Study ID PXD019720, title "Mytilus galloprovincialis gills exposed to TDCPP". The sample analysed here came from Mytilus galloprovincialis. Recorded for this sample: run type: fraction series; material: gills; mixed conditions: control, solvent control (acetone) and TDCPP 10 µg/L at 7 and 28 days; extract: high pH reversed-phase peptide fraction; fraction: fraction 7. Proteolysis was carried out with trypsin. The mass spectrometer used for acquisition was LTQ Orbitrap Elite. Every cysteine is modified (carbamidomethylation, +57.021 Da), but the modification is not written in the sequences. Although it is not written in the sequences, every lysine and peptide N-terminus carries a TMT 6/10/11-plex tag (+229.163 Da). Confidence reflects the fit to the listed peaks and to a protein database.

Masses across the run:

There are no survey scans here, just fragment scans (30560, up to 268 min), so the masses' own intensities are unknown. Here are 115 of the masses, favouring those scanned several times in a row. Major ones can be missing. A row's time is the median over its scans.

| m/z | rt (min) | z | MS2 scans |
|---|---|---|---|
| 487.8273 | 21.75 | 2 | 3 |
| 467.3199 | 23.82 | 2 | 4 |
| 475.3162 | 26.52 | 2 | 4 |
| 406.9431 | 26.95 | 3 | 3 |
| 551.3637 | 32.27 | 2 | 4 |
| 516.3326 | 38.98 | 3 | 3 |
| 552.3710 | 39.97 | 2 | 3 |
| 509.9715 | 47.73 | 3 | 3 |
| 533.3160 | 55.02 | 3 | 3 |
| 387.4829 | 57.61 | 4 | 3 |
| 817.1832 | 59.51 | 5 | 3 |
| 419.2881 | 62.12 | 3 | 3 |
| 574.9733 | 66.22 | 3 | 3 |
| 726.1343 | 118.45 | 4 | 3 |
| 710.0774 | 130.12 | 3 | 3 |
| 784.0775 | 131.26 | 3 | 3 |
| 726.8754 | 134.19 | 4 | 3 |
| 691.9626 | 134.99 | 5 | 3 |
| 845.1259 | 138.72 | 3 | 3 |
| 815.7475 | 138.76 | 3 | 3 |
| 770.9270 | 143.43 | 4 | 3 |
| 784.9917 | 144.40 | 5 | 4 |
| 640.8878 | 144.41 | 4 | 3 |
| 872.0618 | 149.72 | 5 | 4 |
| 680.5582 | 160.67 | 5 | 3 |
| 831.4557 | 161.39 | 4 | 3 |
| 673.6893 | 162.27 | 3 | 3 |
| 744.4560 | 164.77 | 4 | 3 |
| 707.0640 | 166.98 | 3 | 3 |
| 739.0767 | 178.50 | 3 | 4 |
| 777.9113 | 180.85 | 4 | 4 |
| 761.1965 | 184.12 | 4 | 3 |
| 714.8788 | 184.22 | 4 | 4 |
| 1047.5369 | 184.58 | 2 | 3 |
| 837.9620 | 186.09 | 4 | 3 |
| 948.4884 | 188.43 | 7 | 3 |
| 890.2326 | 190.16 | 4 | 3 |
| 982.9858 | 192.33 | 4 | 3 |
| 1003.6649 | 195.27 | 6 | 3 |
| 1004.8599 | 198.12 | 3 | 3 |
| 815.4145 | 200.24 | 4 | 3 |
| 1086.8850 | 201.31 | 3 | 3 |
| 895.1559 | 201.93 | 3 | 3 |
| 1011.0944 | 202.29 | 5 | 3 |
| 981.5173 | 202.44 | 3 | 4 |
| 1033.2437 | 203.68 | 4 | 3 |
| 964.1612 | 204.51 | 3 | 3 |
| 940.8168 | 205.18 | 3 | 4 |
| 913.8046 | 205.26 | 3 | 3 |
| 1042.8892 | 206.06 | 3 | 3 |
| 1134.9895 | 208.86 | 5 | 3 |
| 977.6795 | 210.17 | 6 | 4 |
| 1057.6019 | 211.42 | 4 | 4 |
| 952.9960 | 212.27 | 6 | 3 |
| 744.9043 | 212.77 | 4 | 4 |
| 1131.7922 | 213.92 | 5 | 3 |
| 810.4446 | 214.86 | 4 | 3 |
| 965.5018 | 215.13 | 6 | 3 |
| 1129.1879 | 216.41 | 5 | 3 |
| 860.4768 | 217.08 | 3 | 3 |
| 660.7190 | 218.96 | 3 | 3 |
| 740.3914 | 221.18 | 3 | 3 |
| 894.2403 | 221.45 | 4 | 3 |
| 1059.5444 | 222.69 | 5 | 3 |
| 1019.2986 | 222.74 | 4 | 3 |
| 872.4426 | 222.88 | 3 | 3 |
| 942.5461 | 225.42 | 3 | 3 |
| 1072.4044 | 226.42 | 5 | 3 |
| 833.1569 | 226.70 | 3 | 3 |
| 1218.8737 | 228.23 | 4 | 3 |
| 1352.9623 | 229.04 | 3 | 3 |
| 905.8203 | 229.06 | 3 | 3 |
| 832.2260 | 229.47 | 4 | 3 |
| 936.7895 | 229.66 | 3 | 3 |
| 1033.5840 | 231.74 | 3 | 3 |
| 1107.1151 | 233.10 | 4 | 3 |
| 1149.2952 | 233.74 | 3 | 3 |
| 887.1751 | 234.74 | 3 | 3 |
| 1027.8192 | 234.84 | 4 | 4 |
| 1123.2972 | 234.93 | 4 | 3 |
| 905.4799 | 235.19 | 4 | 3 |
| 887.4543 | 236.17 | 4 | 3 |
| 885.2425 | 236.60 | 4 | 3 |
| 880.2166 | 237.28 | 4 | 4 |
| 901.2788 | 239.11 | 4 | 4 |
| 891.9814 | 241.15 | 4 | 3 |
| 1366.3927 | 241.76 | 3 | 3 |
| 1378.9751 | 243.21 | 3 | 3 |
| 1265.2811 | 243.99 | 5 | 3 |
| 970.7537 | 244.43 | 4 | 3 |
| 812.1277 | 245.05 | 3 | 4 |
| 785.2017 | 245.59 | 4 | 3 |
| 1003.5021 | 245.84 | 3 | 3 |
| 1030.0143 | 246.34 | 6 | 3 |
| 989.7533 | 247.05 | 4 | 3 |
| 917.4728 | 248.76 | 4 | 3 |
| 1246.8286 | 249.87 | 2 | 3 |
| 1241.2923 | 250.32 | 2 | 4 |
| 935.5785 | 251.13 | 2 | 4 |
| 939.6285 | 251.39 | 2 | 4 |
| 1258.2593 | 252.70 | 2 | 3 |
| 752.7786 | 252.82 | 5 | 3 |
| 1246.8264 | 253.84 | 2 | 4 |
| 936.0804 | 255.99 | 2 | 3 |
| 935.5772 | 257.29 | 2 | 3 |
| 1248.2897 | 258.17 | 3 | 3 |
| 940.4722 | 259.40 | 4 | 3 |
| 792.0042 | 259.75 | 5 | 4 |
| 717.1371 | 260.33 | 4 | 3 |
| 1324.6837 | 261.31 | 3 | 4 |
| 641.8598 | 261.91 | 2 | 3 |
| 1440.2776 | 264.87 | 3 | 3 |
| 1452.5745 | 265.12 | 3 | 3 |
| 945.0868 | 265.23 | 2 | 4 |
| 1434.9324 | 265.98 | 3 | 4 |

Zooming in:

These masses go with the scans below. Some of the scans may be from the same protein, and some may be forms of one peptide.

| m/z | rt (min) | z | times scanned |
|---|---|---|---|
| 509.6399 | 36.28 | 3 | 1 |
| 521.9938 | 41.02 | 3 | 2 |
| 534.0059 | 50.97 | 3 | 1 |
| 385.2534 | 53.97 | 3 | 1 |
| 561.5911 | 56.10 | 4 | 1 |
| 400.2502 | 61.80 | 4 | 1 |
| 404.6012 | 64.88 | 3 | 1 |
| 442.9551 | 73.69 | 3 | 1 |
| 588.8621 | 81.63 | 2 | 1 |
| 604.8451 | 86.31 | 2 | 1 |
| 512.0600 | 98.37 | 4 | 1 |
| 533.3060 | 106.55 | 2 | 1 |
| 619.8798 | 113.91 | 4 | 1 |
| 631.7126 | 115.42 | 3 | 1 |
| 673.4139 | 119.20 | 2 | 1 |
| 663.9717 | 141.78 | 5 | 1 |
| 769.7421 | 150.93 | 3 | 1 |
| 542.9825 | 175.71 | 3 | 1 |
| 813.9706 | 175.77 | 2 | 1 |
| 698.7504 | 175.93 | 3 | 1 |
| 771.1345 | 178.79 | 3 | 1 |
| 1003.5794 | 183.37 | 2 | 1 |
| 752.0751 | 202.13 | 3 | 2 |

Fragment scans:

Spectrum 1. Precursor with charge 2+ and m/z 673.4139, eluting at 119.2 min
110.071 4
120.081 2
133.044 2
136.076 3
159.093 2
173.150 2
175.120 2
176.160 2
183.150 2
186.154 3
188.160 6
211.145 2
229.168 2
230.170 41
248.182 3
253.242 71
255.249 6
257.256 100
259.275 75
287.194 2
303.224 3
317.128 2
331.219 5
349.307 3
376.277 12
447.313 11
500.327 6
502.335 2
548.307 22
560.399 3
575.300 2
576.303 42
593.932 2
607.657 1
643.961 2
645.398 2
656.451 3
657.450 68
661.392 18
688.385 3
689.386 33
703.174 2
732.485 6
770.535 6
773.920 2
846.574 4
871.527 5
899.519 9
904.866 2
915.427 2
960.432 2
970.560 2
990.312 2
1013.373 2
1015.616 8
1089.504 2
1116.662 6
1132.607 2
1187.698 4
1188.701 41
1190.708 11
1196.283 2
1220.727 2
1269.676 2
Putative IDs:
- TGGMIPLAK (90%)
Protein: Putative C1q domain containing protein MgC1q5 (MgC1q5, F0V442)
Matched peaks: y1 +K at 376.277 | y2 +A at 447.313 | y3 +L at 560.399 | y4 +P at 657.450 | y5 +I at 770.535 | y8 +GGM at 1015.616 | b1 +T at 331.219 | b4 +GGM at 576.303 | b5 +I at 689.386 | b7 +PL at 899.519 | b8 +A at 970.560 | a1 at 303.224 | a4 at 548.307 | a5 at 661.392 | a7 at 871.527 | tag ion at 230.170

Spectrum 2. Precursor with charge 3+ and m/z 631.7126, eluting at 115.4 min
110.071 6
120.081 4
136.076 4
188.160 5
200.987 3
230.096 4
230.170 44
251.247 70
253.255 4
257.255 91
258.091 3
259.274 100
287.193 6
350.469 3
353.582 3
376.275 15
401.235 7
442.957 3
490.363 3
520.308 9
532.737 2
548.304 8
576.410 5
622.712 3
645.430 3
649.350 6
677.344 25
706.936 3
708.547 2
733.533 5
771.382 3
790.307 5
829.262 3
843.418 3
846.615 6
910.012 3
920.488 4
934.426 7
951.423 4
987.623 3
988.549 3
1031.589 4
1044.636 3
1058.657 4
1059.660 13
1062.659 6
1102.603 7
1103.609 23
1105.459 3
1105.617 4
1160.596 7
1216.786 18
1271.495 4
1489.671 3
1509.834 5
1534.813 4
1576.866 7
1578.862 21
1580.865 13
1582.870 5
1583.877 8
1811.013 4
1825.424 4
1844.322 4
Putative IDs:
- GNFEPCILKK (99%)
Protein: Filamin (MGAL_10B076693, A0A8B6H907)
Matched peaks: y1 +K at 376.275 | y2 +K at 733.533 | y3 +L at 846.615 | y6 +PCI at 1216.786 | b1 +G at 287.193 | b2 +N at 401.235 | b3 +F at 548.304 | b4 +E at 677.344 | b6 +PC at 934.426 | b8 +IL at 1160.596 | a3 at 520.308 | a4 at 649.350 | imm. F at 120.081 | tag ion at 230.170

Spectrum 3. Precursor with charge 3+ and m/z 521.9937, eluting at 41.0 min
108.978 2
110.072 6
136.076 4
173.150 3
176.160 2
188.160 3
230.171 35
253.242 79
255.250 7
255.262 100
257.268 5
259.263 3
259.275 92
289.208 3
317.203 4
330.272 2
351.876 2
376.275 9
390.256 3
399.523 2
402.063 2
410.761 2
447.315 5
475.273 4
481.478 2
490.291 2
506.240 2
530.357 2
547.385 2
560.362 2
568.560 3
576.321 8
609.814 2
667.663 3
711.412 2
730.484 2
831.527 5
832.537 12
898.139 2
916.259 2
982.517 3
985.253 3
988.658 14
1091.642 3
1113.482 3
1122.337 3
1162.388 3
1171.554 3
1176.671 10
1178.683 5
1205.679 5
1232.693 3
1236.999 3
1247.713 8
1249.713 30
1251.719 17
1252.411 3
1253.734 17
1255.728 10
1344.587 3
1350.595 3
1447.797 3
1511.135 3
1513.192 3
Putative IDs:
- STGTPSKAK (90%)
Protein: Endonuclease/exonuclease/phosphatase domain-containing protein (MGAL_10B017030, A0A8B6C964)
Matched peaks: y1 +K at 376.275 | y2 +A at 447.315 | y5 +PSK at 988.658 | b1 +S at 317.203 | b3 +TG at 475.273 | b4 +T at 576.321 | a1 at 289.208 | a2 at 390.256 | tag ion at 230.171

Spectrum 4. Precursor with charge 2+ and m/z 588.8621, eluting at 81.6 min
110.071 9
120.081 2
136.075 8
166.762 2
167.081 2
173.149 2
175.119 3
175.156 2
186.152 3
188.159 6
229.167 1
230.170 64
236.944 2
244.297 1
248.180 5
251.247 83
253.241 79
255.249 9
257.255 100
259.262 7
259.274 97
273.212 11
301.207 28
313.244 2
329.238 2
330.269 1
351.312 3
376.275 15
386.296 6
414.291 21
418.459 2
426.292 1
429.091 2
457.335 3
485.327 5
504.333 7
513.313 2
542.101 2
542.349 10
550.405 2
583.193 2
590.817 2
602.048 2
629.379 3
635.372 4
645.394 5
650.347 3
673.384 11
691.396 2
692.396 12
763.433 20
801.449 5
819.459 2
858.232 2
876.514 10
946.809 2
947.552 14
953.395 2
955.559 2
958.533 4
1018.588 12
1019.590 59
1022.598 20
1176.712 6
Putative IDs:
- AIAGMQK (99%)
Protein: Heat shock 70 kDa protein 12A (MGAL_10B064929, A0A8B6EAZ3)
Matched peaks: y1 +K at 376.275 | y2 +Q at 504.333 | y3 +M at 635.372 | y4 +G at 692.396 | y5 +A at 763.433 | y6 +I at 876.514 | b1 +A at 301.207 | b2 +I at 414.291 | b3 +A at 485.327 | b4 +G at 542.349 | b5 +M at 673.384 | b6 +Q at 801.449 | a1 at 273.212 | a2 at 386.296 | a3 at 457.335 | a5 at 645.394 | precursor at 1176.712 | tag ion at 230.170

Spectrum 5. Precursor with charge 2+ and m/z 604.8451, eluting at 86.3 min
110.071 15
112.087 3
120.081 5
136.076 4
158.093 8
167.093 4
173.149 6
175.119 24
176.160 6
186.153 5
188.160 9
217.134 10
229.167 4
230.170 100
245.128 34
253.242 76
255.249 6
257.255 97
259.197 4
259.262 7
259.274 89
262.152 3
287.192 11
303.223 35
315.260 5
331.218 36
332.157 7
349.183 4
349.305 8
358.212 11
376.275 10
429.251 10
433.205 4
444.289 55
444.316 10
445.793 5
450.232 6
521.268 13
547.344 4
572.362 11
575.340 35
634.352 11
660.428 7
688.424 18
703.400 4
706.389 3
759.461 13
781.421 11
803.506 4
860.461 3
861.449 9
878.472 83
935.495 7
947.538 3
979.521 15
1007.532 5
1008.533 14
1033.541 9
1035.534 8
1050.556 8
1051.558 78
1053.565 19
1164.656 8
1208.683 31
Putative IDs:
- TPFIATSSR (99%)
Protein: MACPF domain-containing protein (MGAL_10B089165, A0A8B6GXS6)
Matched peaks: y1 +R at 175.119 | y2 +S at 262.152 | y3 +S at 349.183 | y4 +T at 450.232 | y5 +A at 521.268 | y6 +I at 634.352 | y7 +F at 781.421 | y8 +P at 878.472 | b1 +T at 331.218 | b3 +PF at 575.340 | b4 +I at 688.424 | b5 +A at 759.461 | b7 +TS at 947.538 | y1-NH3 at 158.093 | y3-NH3 at 332.157 | y4-NH3 at 433.205 | y8-H2O at 860.461 | y8-NH3 at 861.449 | a1 at 303.223 | a3 at 547.344 | a4 at 660.428 | precursor at 1208.683 | int(PFI) at 358.212 | int(PFIA) at 429.251 | imm. R-NH3 at 112.087 | imm. F at 120.081 | tag ion at 230.170

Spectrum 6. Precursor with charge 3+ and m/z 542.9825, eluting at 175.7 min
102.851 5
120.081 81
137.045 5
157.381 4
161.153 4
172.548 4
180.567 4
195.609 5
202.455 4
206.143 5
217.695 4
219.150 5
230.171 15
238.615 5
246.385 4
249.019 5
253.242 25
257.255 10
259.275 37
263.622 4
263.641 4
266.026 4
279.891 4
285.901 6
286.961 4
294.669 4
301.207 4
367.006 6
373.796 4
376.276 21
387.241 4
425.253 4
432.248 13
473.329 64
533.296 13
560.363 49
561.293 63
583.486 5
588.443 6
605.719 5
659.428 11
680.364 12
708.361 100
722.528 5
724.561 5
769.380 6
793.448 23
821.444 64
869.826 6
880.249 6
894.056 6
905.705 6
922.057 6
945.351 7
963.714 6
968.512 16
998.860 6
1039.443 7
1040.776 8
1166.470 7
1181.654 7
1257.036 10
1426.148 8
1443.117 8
Putative IDs:
- AMEFIFVSPK (99%)
Protein: Alpha-D-galactose-binding lectin (B3EWR1)
Matched peaks: y1 +K at 376.276 | y2 +P at 473.329 | y3 +S at 560.363 | y4 +V at 659.428 | b1 +A at 301.207 | b2 +M at 432.248 | b3 +E at 561.293 | b4 +F at 708.361 | b5 +I at 821.444 | b6 +F at 968.512 | a3 at 533.296 | a4 at 680.364 | a5 at 793.448 | imm. F at 120.081 | tag ion at 230.171

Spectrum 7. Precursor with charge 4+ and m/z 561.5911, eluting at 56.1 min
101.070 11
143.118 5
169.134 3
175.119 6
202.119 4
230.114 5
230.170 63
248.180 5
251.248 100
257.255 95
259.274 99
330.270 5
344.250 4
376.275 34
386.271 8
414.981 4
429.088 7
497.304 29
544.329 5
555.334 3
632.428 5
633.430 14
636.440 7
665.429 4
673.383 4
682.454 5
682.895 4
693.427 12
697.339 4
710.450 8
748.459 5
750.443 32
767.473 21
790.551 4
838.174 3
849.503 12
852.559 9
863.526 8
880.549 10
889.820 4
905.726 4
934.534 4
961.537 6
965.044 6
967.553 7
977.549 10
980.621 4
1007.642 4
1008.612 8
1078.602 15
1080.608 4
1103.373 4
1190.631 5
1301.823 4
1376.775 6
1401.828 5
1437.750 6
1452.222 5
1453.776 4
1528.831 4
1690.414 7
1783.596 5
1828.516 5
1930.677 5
Putative IDs:
- RQPVGIQTQTDGKK (99%)
Protein: Heat shock 70 kDa protein 12A (MGAL_10B064929, A0A8B6EAZ3)
Matched peaks: y1 +K at 376.275 | y3 +GK at 790.551 | b1 +R at 386.271 | b4 +QPV at 710.450 | b5 +G at 767.473 | b6 +I at 880.549 | b7 +Q at 1008.612 | b8 2+ +T at 555.334 | b11 +QTD at 1453.776 | b13 2+ +GK at 934.534 | y8-H2O 2+ at 673.383 | b2-NH3 at 497.304 | b4-NH3 at 693.427 | b5-NH3 at 750.443 | b6-NH3 at 863.526 | a4 at 682.454 | a6 at 852.559 | a7 at 980.621 | imm. Q at 101.070 | tag ion at 230.170

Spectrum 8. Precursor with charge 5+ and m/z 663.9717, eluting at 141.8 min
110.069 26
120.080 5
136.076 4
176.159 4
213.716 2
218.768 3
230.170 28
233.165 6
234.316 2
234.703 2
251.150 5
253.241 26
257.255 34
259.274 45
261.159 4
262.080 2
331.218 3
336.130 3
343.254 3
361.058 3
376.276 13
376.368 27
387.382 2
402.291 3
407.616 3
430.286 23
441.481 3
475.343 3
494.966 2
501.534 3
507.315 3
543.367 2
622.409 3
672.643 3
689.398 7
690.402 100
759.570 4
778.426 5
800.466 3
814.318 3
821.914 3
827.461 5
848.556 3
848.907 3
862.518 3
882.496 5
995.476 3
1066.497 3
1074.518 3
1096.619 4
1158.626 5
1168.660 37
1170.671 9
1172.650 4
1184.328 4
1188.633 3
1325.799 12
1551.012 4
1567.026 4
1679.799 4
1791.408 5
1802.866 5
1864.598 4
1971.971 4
Putative IDs:
- LSPYHLFIETSSKEDFDKDK (90%)
Protein: Coactosin-like protein (MGAL_10B065648, A0A8B6FSW2)
Matched peaks: y1 +K at 376.276 | y3 +KD at 848.556 | b1 +L at 343.254 | b2 +S at 430.286 | b4 +PY at 690.402 | b5 +H at 827.461 | a2 at 402.291 | imm. H at 110.069 | imm. F at 120.080 | imm. Y at 136.076 | tag ion at 230.170

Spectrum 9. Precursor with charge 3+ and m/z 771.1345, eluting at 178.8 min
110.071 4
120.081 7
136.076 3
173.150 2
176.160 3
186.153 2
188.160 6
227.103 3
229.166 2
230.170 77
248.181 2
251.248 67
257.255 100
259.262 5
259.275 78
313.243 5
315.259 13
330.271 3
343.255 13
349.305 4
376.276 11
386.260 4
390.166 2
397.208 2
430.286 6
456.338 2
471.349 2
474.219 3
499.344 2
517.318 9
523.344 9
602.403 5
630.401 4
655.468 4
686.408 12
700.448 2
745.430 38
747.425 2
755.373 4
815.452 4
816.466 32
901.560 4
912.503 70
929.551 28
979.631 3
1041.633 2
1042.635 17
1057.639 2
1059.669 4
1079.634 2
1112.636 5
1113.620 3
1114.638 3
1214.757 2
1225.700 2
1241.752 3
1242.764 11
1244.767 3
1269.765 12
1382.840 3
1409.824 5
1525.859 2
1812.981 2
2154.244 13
Putative IDs:
- LSSIDALIKPEYFK (99%)
Protein: MACPF domain-containing protein (MGAL_10B089165, A0A8B6GXS6)
Matched peaks: y1 +K at 376.276 | y2 +F at 523.344 | y3 +Y at 686.408 | y4 +E at 815.452 | y5 +P at 912.503 | y6 +K at 1269.765 | y7 +I at 1382.840 | b1 +L at 343.255 | b2 +S at 430.286 | b3 +S at 517.318 | b4 +I at 630.401 | b5 +D at 745.430 | b6 +A at 816.466 | b7 +L at 929.551 | b8 +I at 1042.635 | b9 2+ +K at 700.448 | a1 at 315.259 | a4 at 602.403 | a7 at 901.560 | int(PEY) at 390.166 | int(ALIK) at 655.468 | int(KPEY) at 747.425 | imm. F at 120.081 | imm. Y at 136.076 | tag ion at 230.170

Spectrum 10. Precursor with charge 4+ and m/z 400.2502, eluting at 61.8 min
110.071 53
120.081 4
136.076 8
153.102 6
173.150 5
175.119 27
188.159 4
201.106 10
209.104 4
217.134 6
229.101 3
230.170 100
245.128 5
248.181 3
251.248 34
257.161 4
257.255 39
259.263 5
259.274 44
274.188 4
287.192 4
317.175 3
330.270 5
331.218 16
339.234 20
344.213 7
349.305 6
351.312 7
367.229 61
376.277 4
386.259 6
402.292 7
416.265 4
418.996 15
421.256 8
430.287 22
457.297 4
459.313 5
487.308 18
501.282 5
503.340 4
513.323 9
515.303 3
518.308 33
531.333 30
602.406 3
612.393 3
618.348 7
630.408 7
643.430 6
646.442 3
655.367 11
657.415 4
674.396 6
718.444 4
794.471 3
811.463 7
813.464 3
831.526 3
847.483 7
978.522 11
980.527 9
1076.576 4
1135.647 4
Putative IDs:
- TVTVHALKDR (99%)
Protein: Filamin (MGAL_10B076693, A0A8B6H907)
Matched peaks: y1 +R at 175.119 | y5 at 831.526 | y5 2+ at 416.265 | b1 +T at 331.218 | b2 +V at 430.287 | b3 +T at 531.333 | b4 +V at 630.408 | b3-H2O at 513.323 | b4-H2O at 612.393 | a2 at 402.292 | a3 at 503.340 | a4 at 602.406 | int(VHAL) at 421.256 | int(ALKD) at 657.415 | imm. H at 110.071 | tag ion at 230.170

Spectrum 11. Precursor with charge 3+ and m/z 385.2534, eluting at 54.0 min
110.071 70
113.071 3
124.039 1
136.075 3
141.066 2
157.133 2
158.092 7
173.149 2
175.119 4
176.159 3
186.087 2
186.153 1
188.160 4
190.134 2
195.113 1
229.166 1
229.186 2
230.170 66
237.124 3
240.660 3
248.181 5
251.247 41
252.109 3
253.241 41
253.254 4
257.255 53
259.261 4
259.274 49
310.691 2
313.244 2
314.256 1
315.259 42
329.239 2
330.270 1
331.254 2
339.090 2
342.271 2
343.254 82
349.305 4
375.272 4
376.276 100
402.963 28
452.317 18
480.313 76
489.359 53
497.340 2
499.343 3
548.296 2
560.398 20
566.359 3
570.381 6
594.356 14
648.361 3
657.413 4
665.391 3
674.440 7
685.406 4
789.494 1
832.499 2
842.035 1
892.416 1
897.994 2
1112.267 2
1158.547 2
Putative IDs:
- HIGGLAK (25%)
- HIGGALK (20%)
Two adjacent residues could be the other way round.
Protein: Macro domain-containing protein (MGAL_10B092347A, A0A8B6CIZ3), if the peptide is right
Matched peaks, taking the likeliest candidate: y1 +K at 376.276 | y3 +LA at 560.398 | y5 +GG at 674.440 | b2 +HI at 480.313 | b2 2+ at 240.660 | b4 +GG at 594.356 | y5-NH3 at 657.413 | a2 at 452.317 | a4 at 566.359 | imm. H at 110.071 | tag ion at 230.170

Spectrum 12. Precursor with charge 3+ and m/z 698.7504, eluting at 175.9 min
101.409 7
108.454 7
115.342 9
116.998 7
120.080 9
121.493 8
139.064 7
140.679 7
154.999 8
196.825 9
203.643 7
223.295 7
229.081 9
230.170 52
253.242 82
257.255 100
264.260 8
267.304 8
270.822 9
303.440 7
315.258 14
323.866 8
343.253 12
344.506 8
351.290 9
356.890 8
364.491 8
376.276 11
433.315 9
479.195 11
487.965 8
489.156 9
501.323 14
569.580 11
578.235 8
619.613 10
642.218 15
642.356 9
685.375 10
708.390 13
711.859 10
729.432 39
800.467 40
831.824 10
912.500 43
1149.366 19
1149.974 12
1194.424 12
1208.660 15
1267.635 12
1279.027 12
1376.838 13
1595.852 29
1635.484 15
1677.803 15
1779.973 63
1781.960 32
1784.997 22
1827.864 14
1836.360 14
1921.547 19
Putative IDs:
- LASIDAIIRPEYFK (85%)
Protein: a variant or close relative of MACPF domain-containing protein (MGAL_10B089165, A0A8B6GXS6)
Matched peaks: y1 +K at 376.276 | y5 at 912.500 | b1 +L at 343.253 | b3 +AS at 501.323 | b5 +ID at 729.432 | b6 +A at 800.467 | a1 at 315.258 | imm. F at 120.080 | tag ion at 230.170

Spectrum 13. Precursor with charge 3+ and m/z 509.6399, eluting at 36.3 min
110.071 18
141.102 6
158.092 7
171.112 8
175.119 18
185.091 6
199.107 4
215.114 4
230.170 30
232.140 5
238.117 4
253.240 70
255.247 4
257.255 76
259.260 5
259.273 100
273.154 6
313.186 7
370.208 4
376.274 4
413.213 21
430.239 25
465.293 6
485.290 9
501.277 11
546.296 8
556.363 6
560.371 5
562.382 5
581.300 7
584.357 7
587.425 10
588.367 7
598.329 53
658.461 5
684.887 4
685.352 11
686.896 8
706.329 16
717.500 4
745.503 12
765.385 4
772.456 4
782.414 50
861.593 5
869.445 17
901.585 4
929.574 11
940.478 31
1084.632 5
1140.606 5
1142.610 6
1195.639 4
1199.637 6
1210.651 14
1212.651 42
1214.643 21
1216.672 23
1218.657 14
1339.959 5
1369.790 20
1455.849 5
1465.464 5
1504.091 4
Putative IDs:
- KASPSPAPTGR (99%)
Protein: Endonuclease/exonuclease/phosphatase domain-containing protein (MGAL_10B017030, A0A8B6C964)
Matched peaks: y1 +R at 175.119 | y2 +G at 232.140 | y4 +PT at 430.239 | y5 +A at 501.277 | y6 +P at 598.329 | y8 +PS at 782.414 | y9 +S at 869.445 | y10 +A at 940.478 | b1 +K at 587.425 | b2 +A at 658.461 | b5 +SPS at 929.574 | b5 2+ at 465.293 | y1-NH3 at 158.092 | y2-NH3 at 215.114 | y4-NH3 at 413.213 | y6-NH3 at 581.300 | y8-NH3 at 765.385 | a3 at 717.500 | a5 at 901.585 | tag ion at 230.170

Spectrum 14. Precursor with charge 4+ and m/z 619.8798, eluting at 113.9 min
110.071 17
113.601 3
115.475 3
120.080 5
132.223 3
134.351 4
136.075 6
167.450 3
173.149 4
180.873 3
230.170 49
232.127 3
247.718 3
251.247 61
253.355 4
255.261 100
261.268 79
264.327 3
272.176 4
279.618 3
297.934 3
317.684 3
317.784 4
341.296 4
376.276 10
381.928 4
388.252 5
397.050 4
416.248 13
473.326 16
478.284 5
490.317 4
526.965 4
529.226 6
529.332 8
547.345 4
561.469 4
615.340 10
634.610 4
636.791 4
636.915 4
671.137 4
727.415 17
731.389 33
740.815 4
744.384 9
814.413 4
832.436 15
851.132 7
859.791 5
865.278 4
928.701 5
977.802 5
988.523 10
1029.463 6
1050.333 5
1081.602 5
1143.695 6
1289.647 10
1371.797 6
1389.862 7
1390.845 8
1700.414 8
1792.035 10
Putative IDs:
- WISDTVGVSDKKPK (99%)
Protein: Periplasmic divalent cation tolerance protein (MGAL_10B025491, A0A8B6HSX7)
Matched peaks: y1 +K at 376.276 | y2 +P at 473.326 | b1 +W at 416.248 | b2 +I at 529.332 | b4 +SD at 731.389 | b5 +T at 832.436 | b7 +VG at 988.523 | b10 +VSD at 1289.647 | a1 at 388.252 | tag ion at 230.170

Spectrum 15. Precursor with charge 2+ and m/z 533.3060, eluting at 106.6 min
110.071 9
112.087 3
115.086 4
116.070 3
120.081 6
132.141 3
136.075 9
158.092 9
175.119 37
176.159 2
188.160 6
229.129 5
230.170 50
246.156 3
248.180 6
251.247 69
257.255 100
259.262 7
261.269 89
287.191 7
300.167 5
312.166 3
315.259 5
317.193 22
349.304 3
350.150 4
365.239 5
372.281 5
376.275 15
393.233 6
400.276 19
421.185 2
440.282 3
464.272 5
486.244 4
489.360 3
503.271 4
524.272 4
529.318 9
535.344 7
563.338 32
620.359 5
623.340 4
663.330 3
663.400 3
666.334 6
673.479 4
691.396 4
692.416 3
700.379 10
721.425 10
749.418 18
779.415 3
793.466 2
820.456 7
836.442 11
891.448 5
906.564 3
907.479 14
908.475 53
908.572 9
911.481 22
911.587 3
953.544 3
Putative IDs:
- GLYWAAR (99%)
Protein: beta-N-acetylhexosaminidase (MGAL_10B042434, A0A8B6CZ54)
Matched peaks: y1 +R at 175.119 | y2 +A at 246.156 | y3 +A at 317.193 | y4 +W at 503.271 | y5 +Y at 666.334 | y6 +L at 779.415 | b1 +G at 287.191 | b2 +L at 400.276 | b3 +Y at 563.338 | b4 +W at 749.418 | b5 +A at 820.456 | y1-NH3 at 158.092 | y2-NH3 at 229.129 | y3-NH3 at 300.167 | y4-NH3 at 486.244 | a2 at 372.281 | a3 at 535.344 | a4 at 721.425 | int(YWA) at 421.185 | imm. R-NH3 at 112.087 | imm. Y at 136.075 | tag ion at 230.170

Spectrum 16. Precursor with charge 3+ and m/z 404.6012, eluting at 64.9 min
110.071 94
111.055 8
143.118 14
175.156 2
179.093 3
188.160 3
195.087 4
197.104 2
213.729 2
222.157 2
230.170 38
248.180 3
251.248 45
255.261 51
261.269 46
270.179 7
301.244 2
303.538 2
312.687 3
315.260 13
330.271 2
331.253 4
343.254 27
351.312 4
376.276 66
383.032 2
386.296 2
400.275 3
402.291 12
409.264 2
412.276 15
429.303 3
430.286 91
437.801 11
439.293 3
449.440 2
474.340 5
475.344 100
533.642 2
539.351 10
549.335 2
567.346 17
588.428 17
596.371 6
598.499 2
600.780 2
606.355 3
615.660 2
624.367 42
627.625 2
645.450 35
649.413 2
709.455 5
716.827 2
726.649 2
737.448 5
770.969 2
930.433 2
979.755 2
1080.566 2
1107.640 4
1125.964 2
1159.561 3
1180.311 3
Putative IDs:
- LSHGIVK (99%)
Protein: Periplasmic divalent cation tolerance protein (MGAL_10B025491, A0A8B6HSX7)
Matched peaks: y1 +K at 376.276 | y2 +V at 475.344 | y3 +I at 588.428 | y4 +G at 645.450 | b1 +L at 343.254 | b2 +S at 430.286 | b3 +H at 567.346 | b4 +G at 624.367 | b4 2+ at 312.687 | b5 +I at 737.448 | b2-H2O at 412.276 | b3-H2O at 549.335 | b4-H2O at 606.355 | a1 at 315.260 | a2 at 402.291 | a3 at 539.351 | a4 at 596.371 | a5 at 709.455 | int(HG) at 195.087 | imm. H at 110.071 | tag ion at 230.170

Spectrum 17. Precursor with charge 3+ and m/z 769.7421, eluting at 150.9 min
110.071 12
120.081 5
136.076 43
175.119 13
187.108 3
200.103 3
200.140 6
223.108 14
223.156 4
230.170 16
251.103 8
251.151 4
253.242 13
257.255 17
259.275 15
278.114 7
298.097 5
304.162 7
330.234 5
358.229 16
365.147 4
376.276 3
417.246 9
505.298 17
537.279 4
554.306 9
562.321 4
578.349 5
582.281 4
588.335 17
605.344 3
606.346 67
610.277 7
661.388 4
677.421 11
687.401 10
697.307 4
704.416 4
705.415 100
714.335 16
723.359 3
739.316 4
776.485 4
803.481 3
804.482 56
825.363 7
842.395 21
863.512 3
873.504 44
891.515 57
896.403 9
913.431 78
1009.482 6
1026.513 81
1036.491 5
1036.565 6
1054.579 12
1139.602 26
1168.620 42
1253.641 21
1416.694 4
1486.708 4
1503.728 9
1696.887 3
Putative IDs:
- QFTVVSYNILAQCHLER (99%)
Protein: Endonuclease/exonuclease/phosphatase domain-containing protein (MGAL_10B017030, A0A8B6C964)
Matched peaks: y1 +R at 175.119 | y2 +E at 304.162 | y3 +L at 417.246 | y4 +H at 554.306 | y5 +C at 714.335 | y6 +Q at 842.395 | y7 +A at 913.431 | y8 +L at 1026.513 | y9 +I at 1139.602 | y10 +N at 1253.641 | y12 +SY at 1503.728 | b1 +Q at 358.229 | b2 +F at 505.298 | b3 +T at 606.346 | b4 +V at 705.415 | b5 +V at 804.482 | b6 +S at 891.515 | b7 +Y at 1054.579 | b8 +N at 1168.620 | y4-NH3 at 537.279 | y5-NH3 at 697.307 | y6-NH3 at 825.363 | y7-NH3 at 896.403 | y8-NH3 at 1009.482 | y12-NH3 at 1486.708 | b3-H2O at 588.335 | b4-H2O at 687.401 | b6-H2O at 873.504 | b7-H2O at 1036.565 | a1 at 330.234 | a3 at 578.349 | a4 at 677.421 | a5 at 776.485 | int(VS) at 187.108 | int(AQ) at 200.103 | int(SY-CO) at 223.108 | int(HL-CO) at 223.156 | int(SY) at 251.103 | int(HL) at 251.151 | int(YN) at 278.114 | int(CH) at 298.097 | int(SYN) at 365.147 | imm. H at 110.071 | imm. F at 120.081 | imm. Y at 136.076 | tag ion at 230.170

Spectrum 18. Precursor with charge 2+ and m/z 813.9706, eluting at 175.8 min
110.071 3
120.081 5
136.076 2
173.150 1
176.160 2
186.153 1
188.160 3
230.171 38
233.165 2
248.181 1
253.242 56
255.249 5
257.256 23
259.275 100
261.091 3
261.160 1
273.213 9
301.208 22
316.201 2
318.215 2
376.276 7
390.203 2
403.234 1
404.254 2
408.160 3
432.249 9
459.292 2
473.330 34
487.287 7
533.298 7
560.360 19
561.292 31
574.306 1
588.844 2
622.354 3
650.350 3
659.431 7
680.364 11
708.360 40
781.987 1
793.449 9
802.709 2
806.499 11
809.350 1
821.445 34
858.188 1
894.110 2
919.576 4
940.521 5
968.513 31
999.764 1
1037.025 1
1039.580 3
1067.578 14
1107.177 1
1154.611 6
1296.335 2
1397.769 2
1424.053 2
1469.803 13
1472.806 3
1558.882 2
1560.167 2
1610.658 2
The same neutral mass as scan 6, in a different charge state and at about the same time. The peaks in common include that scan's b3, b4, b5, b6, y1, y2, y3 and y4.
Putative IDs:
- AMEFIFVSPK (99%)
Protein: Alpha-D-galactose-binding lectin (B3EWR1)
Matched peaks: y1 +K at 376.276 | y2 +P at 473.330 | y3 +S at 560.360 | y4 +V at 659.431 | y5 +F at 806.499 | y6 +I at 919.576 | b1 +A at 301.208 | b2 +M at 432.249 | b3 +E at 561.292 | b4 +F at 708.360 | b5 +I at 821.445 | b6 +F at 968.513 | b7 +V at 1067.578 | b8 +S at 1154.611 | a1 at 273.213 | a2 at 404.254 | a3 at 533.298 | a4 at 680.364 | a5 at 793.449 | a6 at 940.521 | a7 at 1039.580 | int(FI-CO) at 233.165 | int(ME) at 261.091 | int(FI) at 261.160 | int(EFI) at 390.203 | int(MEF) at 408.160 | imm. F at 120.081 | tag ion at 230.171

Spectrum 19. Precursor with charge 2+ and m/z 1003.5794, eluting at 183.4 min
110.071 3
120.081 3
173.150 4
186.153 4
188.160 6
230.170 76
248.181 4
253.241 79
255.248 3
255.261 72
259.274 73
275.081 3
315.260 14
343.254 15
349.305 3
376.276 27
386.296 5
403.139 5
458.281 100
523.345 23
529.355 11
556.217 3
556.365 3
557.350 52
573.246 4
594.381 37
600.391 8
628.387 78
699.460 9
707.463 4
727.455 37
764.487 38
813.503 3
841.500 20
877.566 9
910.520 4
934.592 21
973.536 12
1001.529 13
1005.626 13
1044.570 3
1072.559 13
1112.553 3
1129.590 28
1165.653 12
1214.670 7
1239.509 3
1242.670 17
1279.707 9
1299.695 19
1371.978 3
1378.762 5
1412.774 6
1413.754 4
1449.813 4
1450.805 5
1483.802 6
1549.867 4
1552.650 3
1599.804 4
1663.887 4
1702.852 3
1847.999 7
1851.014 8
Putative IDs:
- LDVAVNCAGIGIAFK (99%)
Protein: 3-hydroxyacyl-CoA dehydrogenase type-2 (MGAL_10B052860, A0A8B6C624)
Matched peaks: y1 +K at 376.276 | y2 +F at 523.345 | y3 +A at 594.381 | y4 +I at 707.463 | y5 +G at 764.487 | y6 +I at 877.566 | y7 +G at 934.592 | y8 +A at 1005.626 | y9 +C at 1165.653 | y10 +N at 1279.707 | y11 +V at 1378.762 | y12 +A at 1449.813 | y14 +DV at 1663.887 | b1 +L at 343.254 | b2 +D at 458.281 | b3 +V at 557.350 | b4 +A at 628.387 | b5 +V at 727.455 | b6 +N at 841.500 | b7 +C at 1001.529 | b8 +A at 1072.559 | b9 +G at 1129.590 | b10 +I at 1242.670 | b11 +G at 1299.695 | b12 +I at 1412.774 | b13 +A at 1483.802 | b9-NH3 at 1112.553 | a1 at 315.260 | a3 at 529.355 | a4 at 600.391 | a5 at 699.460 | a6 at 813.503 | a7 at 973.536 | a8 at 1044.570 | a10 at 1214.670 | int(NC) at 275.081 | int(NCAG) at 403.139 | imm. F at 120.081 | tag ion at 230.170 | y12 iso1 at 1450.805

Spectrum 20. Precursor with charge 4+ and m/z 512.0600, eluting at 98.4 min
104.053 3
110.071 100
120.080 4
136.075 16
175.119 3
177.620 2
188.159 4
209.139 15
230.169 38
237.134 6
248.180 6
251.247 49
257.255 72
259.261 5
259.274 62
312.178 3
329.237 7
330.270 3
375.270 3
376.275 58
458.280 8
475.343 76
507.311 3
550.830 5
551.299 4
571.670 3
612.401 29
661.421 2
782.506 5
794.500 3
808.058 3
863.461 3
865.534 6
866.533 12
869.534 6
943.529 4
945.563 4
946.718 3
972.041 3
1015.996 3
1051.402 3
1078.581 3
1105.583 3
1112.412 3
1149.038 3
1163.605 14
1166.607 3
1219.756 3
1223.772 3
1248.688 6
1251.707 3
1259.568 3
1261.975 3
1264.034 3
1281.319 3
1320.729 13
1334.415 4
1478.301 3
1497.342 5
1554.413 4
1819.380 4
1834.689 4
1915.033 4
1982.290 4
Putative IDs:
- VEKPGMYGIHVK (99%)
Protein: Filamin (MGAL_10B076693, A0A8B6H907)
Matched peaks: y1 +K at 376.275 | y2 +V at 475.343 | y3 +H at 612.401 | y5 +GI at 782.506 | y6 +Y at 945.563 | b1 +V at 329.237 | b2 +E at 458.280 | b6 2+ at 550.830 | b8 +YG at 1320.729 | int(HV-CO) at 209.139 | int(HV) at 237.134 | imm. M at 104.053 | imm. H at 110.071 | imm. Y at 136.075 | tag ion at 230.169

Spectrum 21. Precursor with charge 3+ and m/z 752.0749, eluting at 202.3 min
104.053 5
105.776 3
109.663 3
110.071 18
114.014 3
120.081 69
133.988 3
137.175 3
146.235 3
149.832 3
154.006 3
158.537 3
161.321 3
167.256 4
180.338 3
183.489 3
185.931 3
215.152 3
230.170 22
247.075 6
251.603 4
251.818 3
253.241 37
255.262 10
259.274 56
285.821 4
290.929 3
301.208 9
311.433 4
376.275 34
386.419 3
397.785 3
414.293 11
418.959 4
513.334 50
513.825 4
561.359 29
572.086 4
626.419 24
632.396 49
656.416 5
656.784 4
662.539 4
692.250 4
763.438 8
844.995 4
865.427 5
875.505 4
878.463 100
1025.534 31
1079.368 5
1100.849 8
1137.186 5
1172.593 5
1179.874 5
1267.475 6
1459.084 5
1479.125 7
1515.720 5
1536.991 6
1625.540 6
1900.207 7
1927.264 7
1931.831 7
Putative IDs:
- ALFAMDFFNDNIIHK (99%)
Protein: Alpha-D-galactose-binding lectin (B3EWR1)
Matched peaks: y1 +K at 376.275 | y2 +H at 513.334 | y3 +I at 626.419 | b1 +A at 301.208 | b2 +L at 414.293 | b3 +F at 561.359 | b4 +A at 632.396 | b5 +M at 763.438 | b6 +D at 878.463 | b7 +F at 1025.534 | b8 +F at 1172.593 | b11 +NDN at 1515.720 | int(MD) at 247.075 | imm. M at 104.053 | imm. H at 110.071 | imm. F at 120.081 | tag ion at 230.170

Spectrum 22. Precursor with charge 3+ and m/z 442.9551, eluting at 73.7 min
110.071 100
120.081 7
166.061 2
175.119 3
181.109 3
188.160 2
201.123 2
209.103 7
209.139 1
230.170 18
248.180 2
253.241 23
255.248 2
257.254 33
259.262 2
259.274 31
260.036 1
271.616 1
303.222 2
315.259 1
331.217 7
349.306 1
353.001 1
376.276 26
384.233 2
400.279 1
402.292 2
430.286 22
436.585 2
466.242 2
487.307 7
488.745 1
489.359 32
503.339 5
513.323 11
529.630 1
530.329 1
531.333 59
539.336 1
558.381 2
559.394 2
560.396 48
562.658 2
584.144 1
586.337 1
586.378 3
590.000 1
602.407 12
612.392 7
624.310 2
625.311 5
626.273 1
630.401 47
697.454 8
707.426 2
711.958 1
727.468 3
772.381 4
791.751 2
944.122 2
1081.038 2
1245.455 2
Against scan 10, the neutral mass is about 271.13 Da lighter. Recurring here: that scan's b1, b2, b3 and b4. Shifted by that mass: that scan's y5 to 560.396 (y3 here).
Putative IDs:
- TVTVHALK (99%)
Protein: Filamin (MGAL_10B076693, A0A8B6H907)
Matched peaks: y1 +K at 376.276 | y2 +L at 489.359 | y3 +A at 560.396 | y4 +H at 697.454 | b1 +T at 331.217 | b2 +V at 430.286 | b3 +T at 531.333 | b4 +V at 630.401 | b5 2+ +H at 384.233 | b3-H2O at 513.323 | b4-H2O at 612.392 | a1 at 303.222 | a2 at 402.292 | a3 at 503.339 | a4 at 602.407 | int(HA-CO) at 181.109 | int(VT) at 201.123 | int(HA) at 209.103 | imm. H at 110.071 | tag ion at 230.170

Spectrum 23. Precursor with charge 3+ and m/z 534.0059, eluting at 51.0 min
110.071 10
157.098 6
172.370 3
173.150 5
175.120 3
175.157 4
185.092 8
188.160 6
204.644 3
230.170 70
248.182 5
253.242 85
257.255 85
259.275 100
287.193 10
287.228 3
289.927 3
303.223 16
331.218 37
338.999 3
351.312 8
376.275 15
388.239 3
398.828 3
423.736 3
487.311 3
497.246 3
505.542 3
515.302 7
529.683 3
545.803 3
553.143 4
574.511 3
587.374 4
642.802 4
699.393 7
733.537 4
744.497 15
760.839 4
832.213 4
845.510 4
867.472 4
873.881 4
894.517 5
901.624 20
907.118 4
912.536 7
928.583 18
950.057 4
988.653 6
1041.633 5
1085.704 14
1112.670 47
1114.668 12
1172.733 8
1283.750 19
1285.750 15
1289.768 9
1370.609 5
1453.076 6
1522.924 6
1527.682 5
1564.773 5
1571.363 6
Putative IDs:
- TPSPSPAKK (99%)
Protein: Endonuclease/exonuclease/phosphatase domain-containing protein (MGAL_10B017030, A0A8B6C964)
Matched peaks: y1 +K at 376.275 | y2 +K at 733.537 | y4 +PA at 901.624 | y5 +S at 988.653 | y6 +P at 1085.704 | y7 +S at 1172.733 | b1 +T at 331.218 | b3 +PS at 515.302 | b5 +PS at 699.393 | b7 +PA at 867.472 | a1 at 303.223 | a3 at 487.311 | tag ion at 230.170

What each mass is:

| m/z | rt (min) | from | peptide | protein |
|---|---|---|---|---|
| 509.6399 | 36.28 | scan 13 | KASPSPAPTGR | Endonuclease/exonuclease/phosphatase domain-containing protein (A0A8B6C964) |
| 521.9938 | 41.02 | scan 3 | STGTPSKAK | Endonuclease/exonuclease/phosphatase domain-containing protein (A0A8B6C964) |
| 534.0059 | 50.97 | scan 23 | TPSPSPAKK | Endonuclease/exonuclease/phosphatase domain-containing protein (A0A8B6C964) |
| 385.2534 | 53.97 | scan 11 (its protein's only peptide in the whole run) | HIGGLAK (only a guess) | Macro domain-containing protein (A0A8B6CIZ3), if the peptide is right (rests on one peptide) |
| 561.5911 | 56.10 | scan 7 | RQPVGIQTQTDGKK | Heat shock 70 kDa protein 12A (A0A8B6EAZ3) |
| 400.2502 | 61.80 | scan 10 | TVTVHALKDR | Filamin (A0A8B6H907) |
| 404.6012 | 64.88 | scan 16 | LSHGIVK | Periplasmic divalent cation tolerance protein (A0A8B6HSX7) |
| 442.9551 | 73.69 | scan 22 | TVTVHALK | Filamin (A0A8B6H907) |
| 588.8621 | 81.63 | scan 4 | AIAGMQK | Heat shock 70 kDa protein 12A (A0A8B6EAZ3) |
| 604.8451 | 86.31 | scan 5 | TPFIATSSR | MACPF domain-containing protein (A0A8B6GXS6) |
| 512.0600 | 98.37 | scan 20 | VEKPGMYGIHVK | Filamin (A0A8B6H907) |
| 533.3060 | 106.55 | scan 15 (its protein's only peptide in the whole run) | GLYWAAR | beta-N-acetylhexosaminidase (A0A8B6CZ54) (rests on one peptide) |
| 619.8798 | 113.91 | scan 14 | WISDTVGVSDKKPK | Periplasmic divalent cation tolerance protein (A0A8B6HSX7) |
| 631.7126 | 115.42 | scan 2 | GNFEPCILKK | Filamin (A0A8B6H907) |
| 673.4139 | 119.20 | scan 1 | TGGMIPLAK | MgC1q5 |
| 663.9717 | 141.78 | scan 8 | LSPYHLFIETSSKEDFDKDK | Coactosin-like protein (A0A8B6FSW2) |
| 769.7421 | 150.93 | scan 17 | QFTVVSYNILAQCHLER | Endonuclease/exonuclease/phosphatase domain-containing protein (A0A8B6C964) |
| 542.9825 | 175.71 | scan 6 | AMEFIFVSPK | Alpha-D-galactose-binding lectin (B3EWR1) |
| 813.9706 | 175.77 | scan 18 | AMEFIFVSPK | Alpha-D-galactose-binding lectin (B3EWR1) |
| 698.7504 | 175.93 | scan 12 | LASIDAIIRPEYFK | a variant or close relative of MACPF domain-containing protein (A0A8B6GXS6) |
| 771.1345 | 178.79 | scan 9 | LSSIDALIKPEYFK | MACPF domain-containing protein (A0A8B6GXS6) |
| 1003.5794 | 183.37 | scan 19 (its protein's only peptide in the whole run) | LDVAVNCAGIGIAFK | 3-hydroxyacyl-CoA dehydrogenase type-2 (A0A8B6C624) (rests on one peptide) |
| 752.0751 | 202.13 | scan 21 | ALFAMDFFNDNIIHK | Alpha-D-galactose-binding lectin (B3EWR1) |

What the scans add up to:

- Scans 2, 10, 20 and 22: 4 peptides of Filamin (MGAL_10B076693, A0A8B6H907). These scans cover residues 204-213, 513-524 and 548-557 of its 855 residues.
- Scans 3, 13, 17 and 23: 4 peptides of Endonuclease/exonuclease/phosphatase domain-containing protein (MGAL_10B017030, A0A8B6C964). These scans cover residues 51-61, 123-131, 196-204 and 667-683 of its 994 residues.
- Scans 4 and 7: 2 peptides of Heat shock 70 kDa protein 12A (MGAL_10B064929, A0A8B6EAZ3). These scans cover residues 214-234 of its 1678 residues.
- Scans 5, 9 and 12: 3 peptides of MACPF domain-containing protein (MGAL_10B089165, A0A8B6GXS6) or of its close relatives.
- Scans 6, 18 and 21: 2 peptides of Alpha-D-galactose-binding lectin (B3EWR1). These scans cover residues 125-139 and 168-177 of its 187 residues.
- Scans 14 and 16: 2 peptides of Periplasmic divalent cation tolerance protein (MGAL_10B025491, A0A8B6HSX7). These scans cover residues 54-60 and 133-146 of its 149 residues.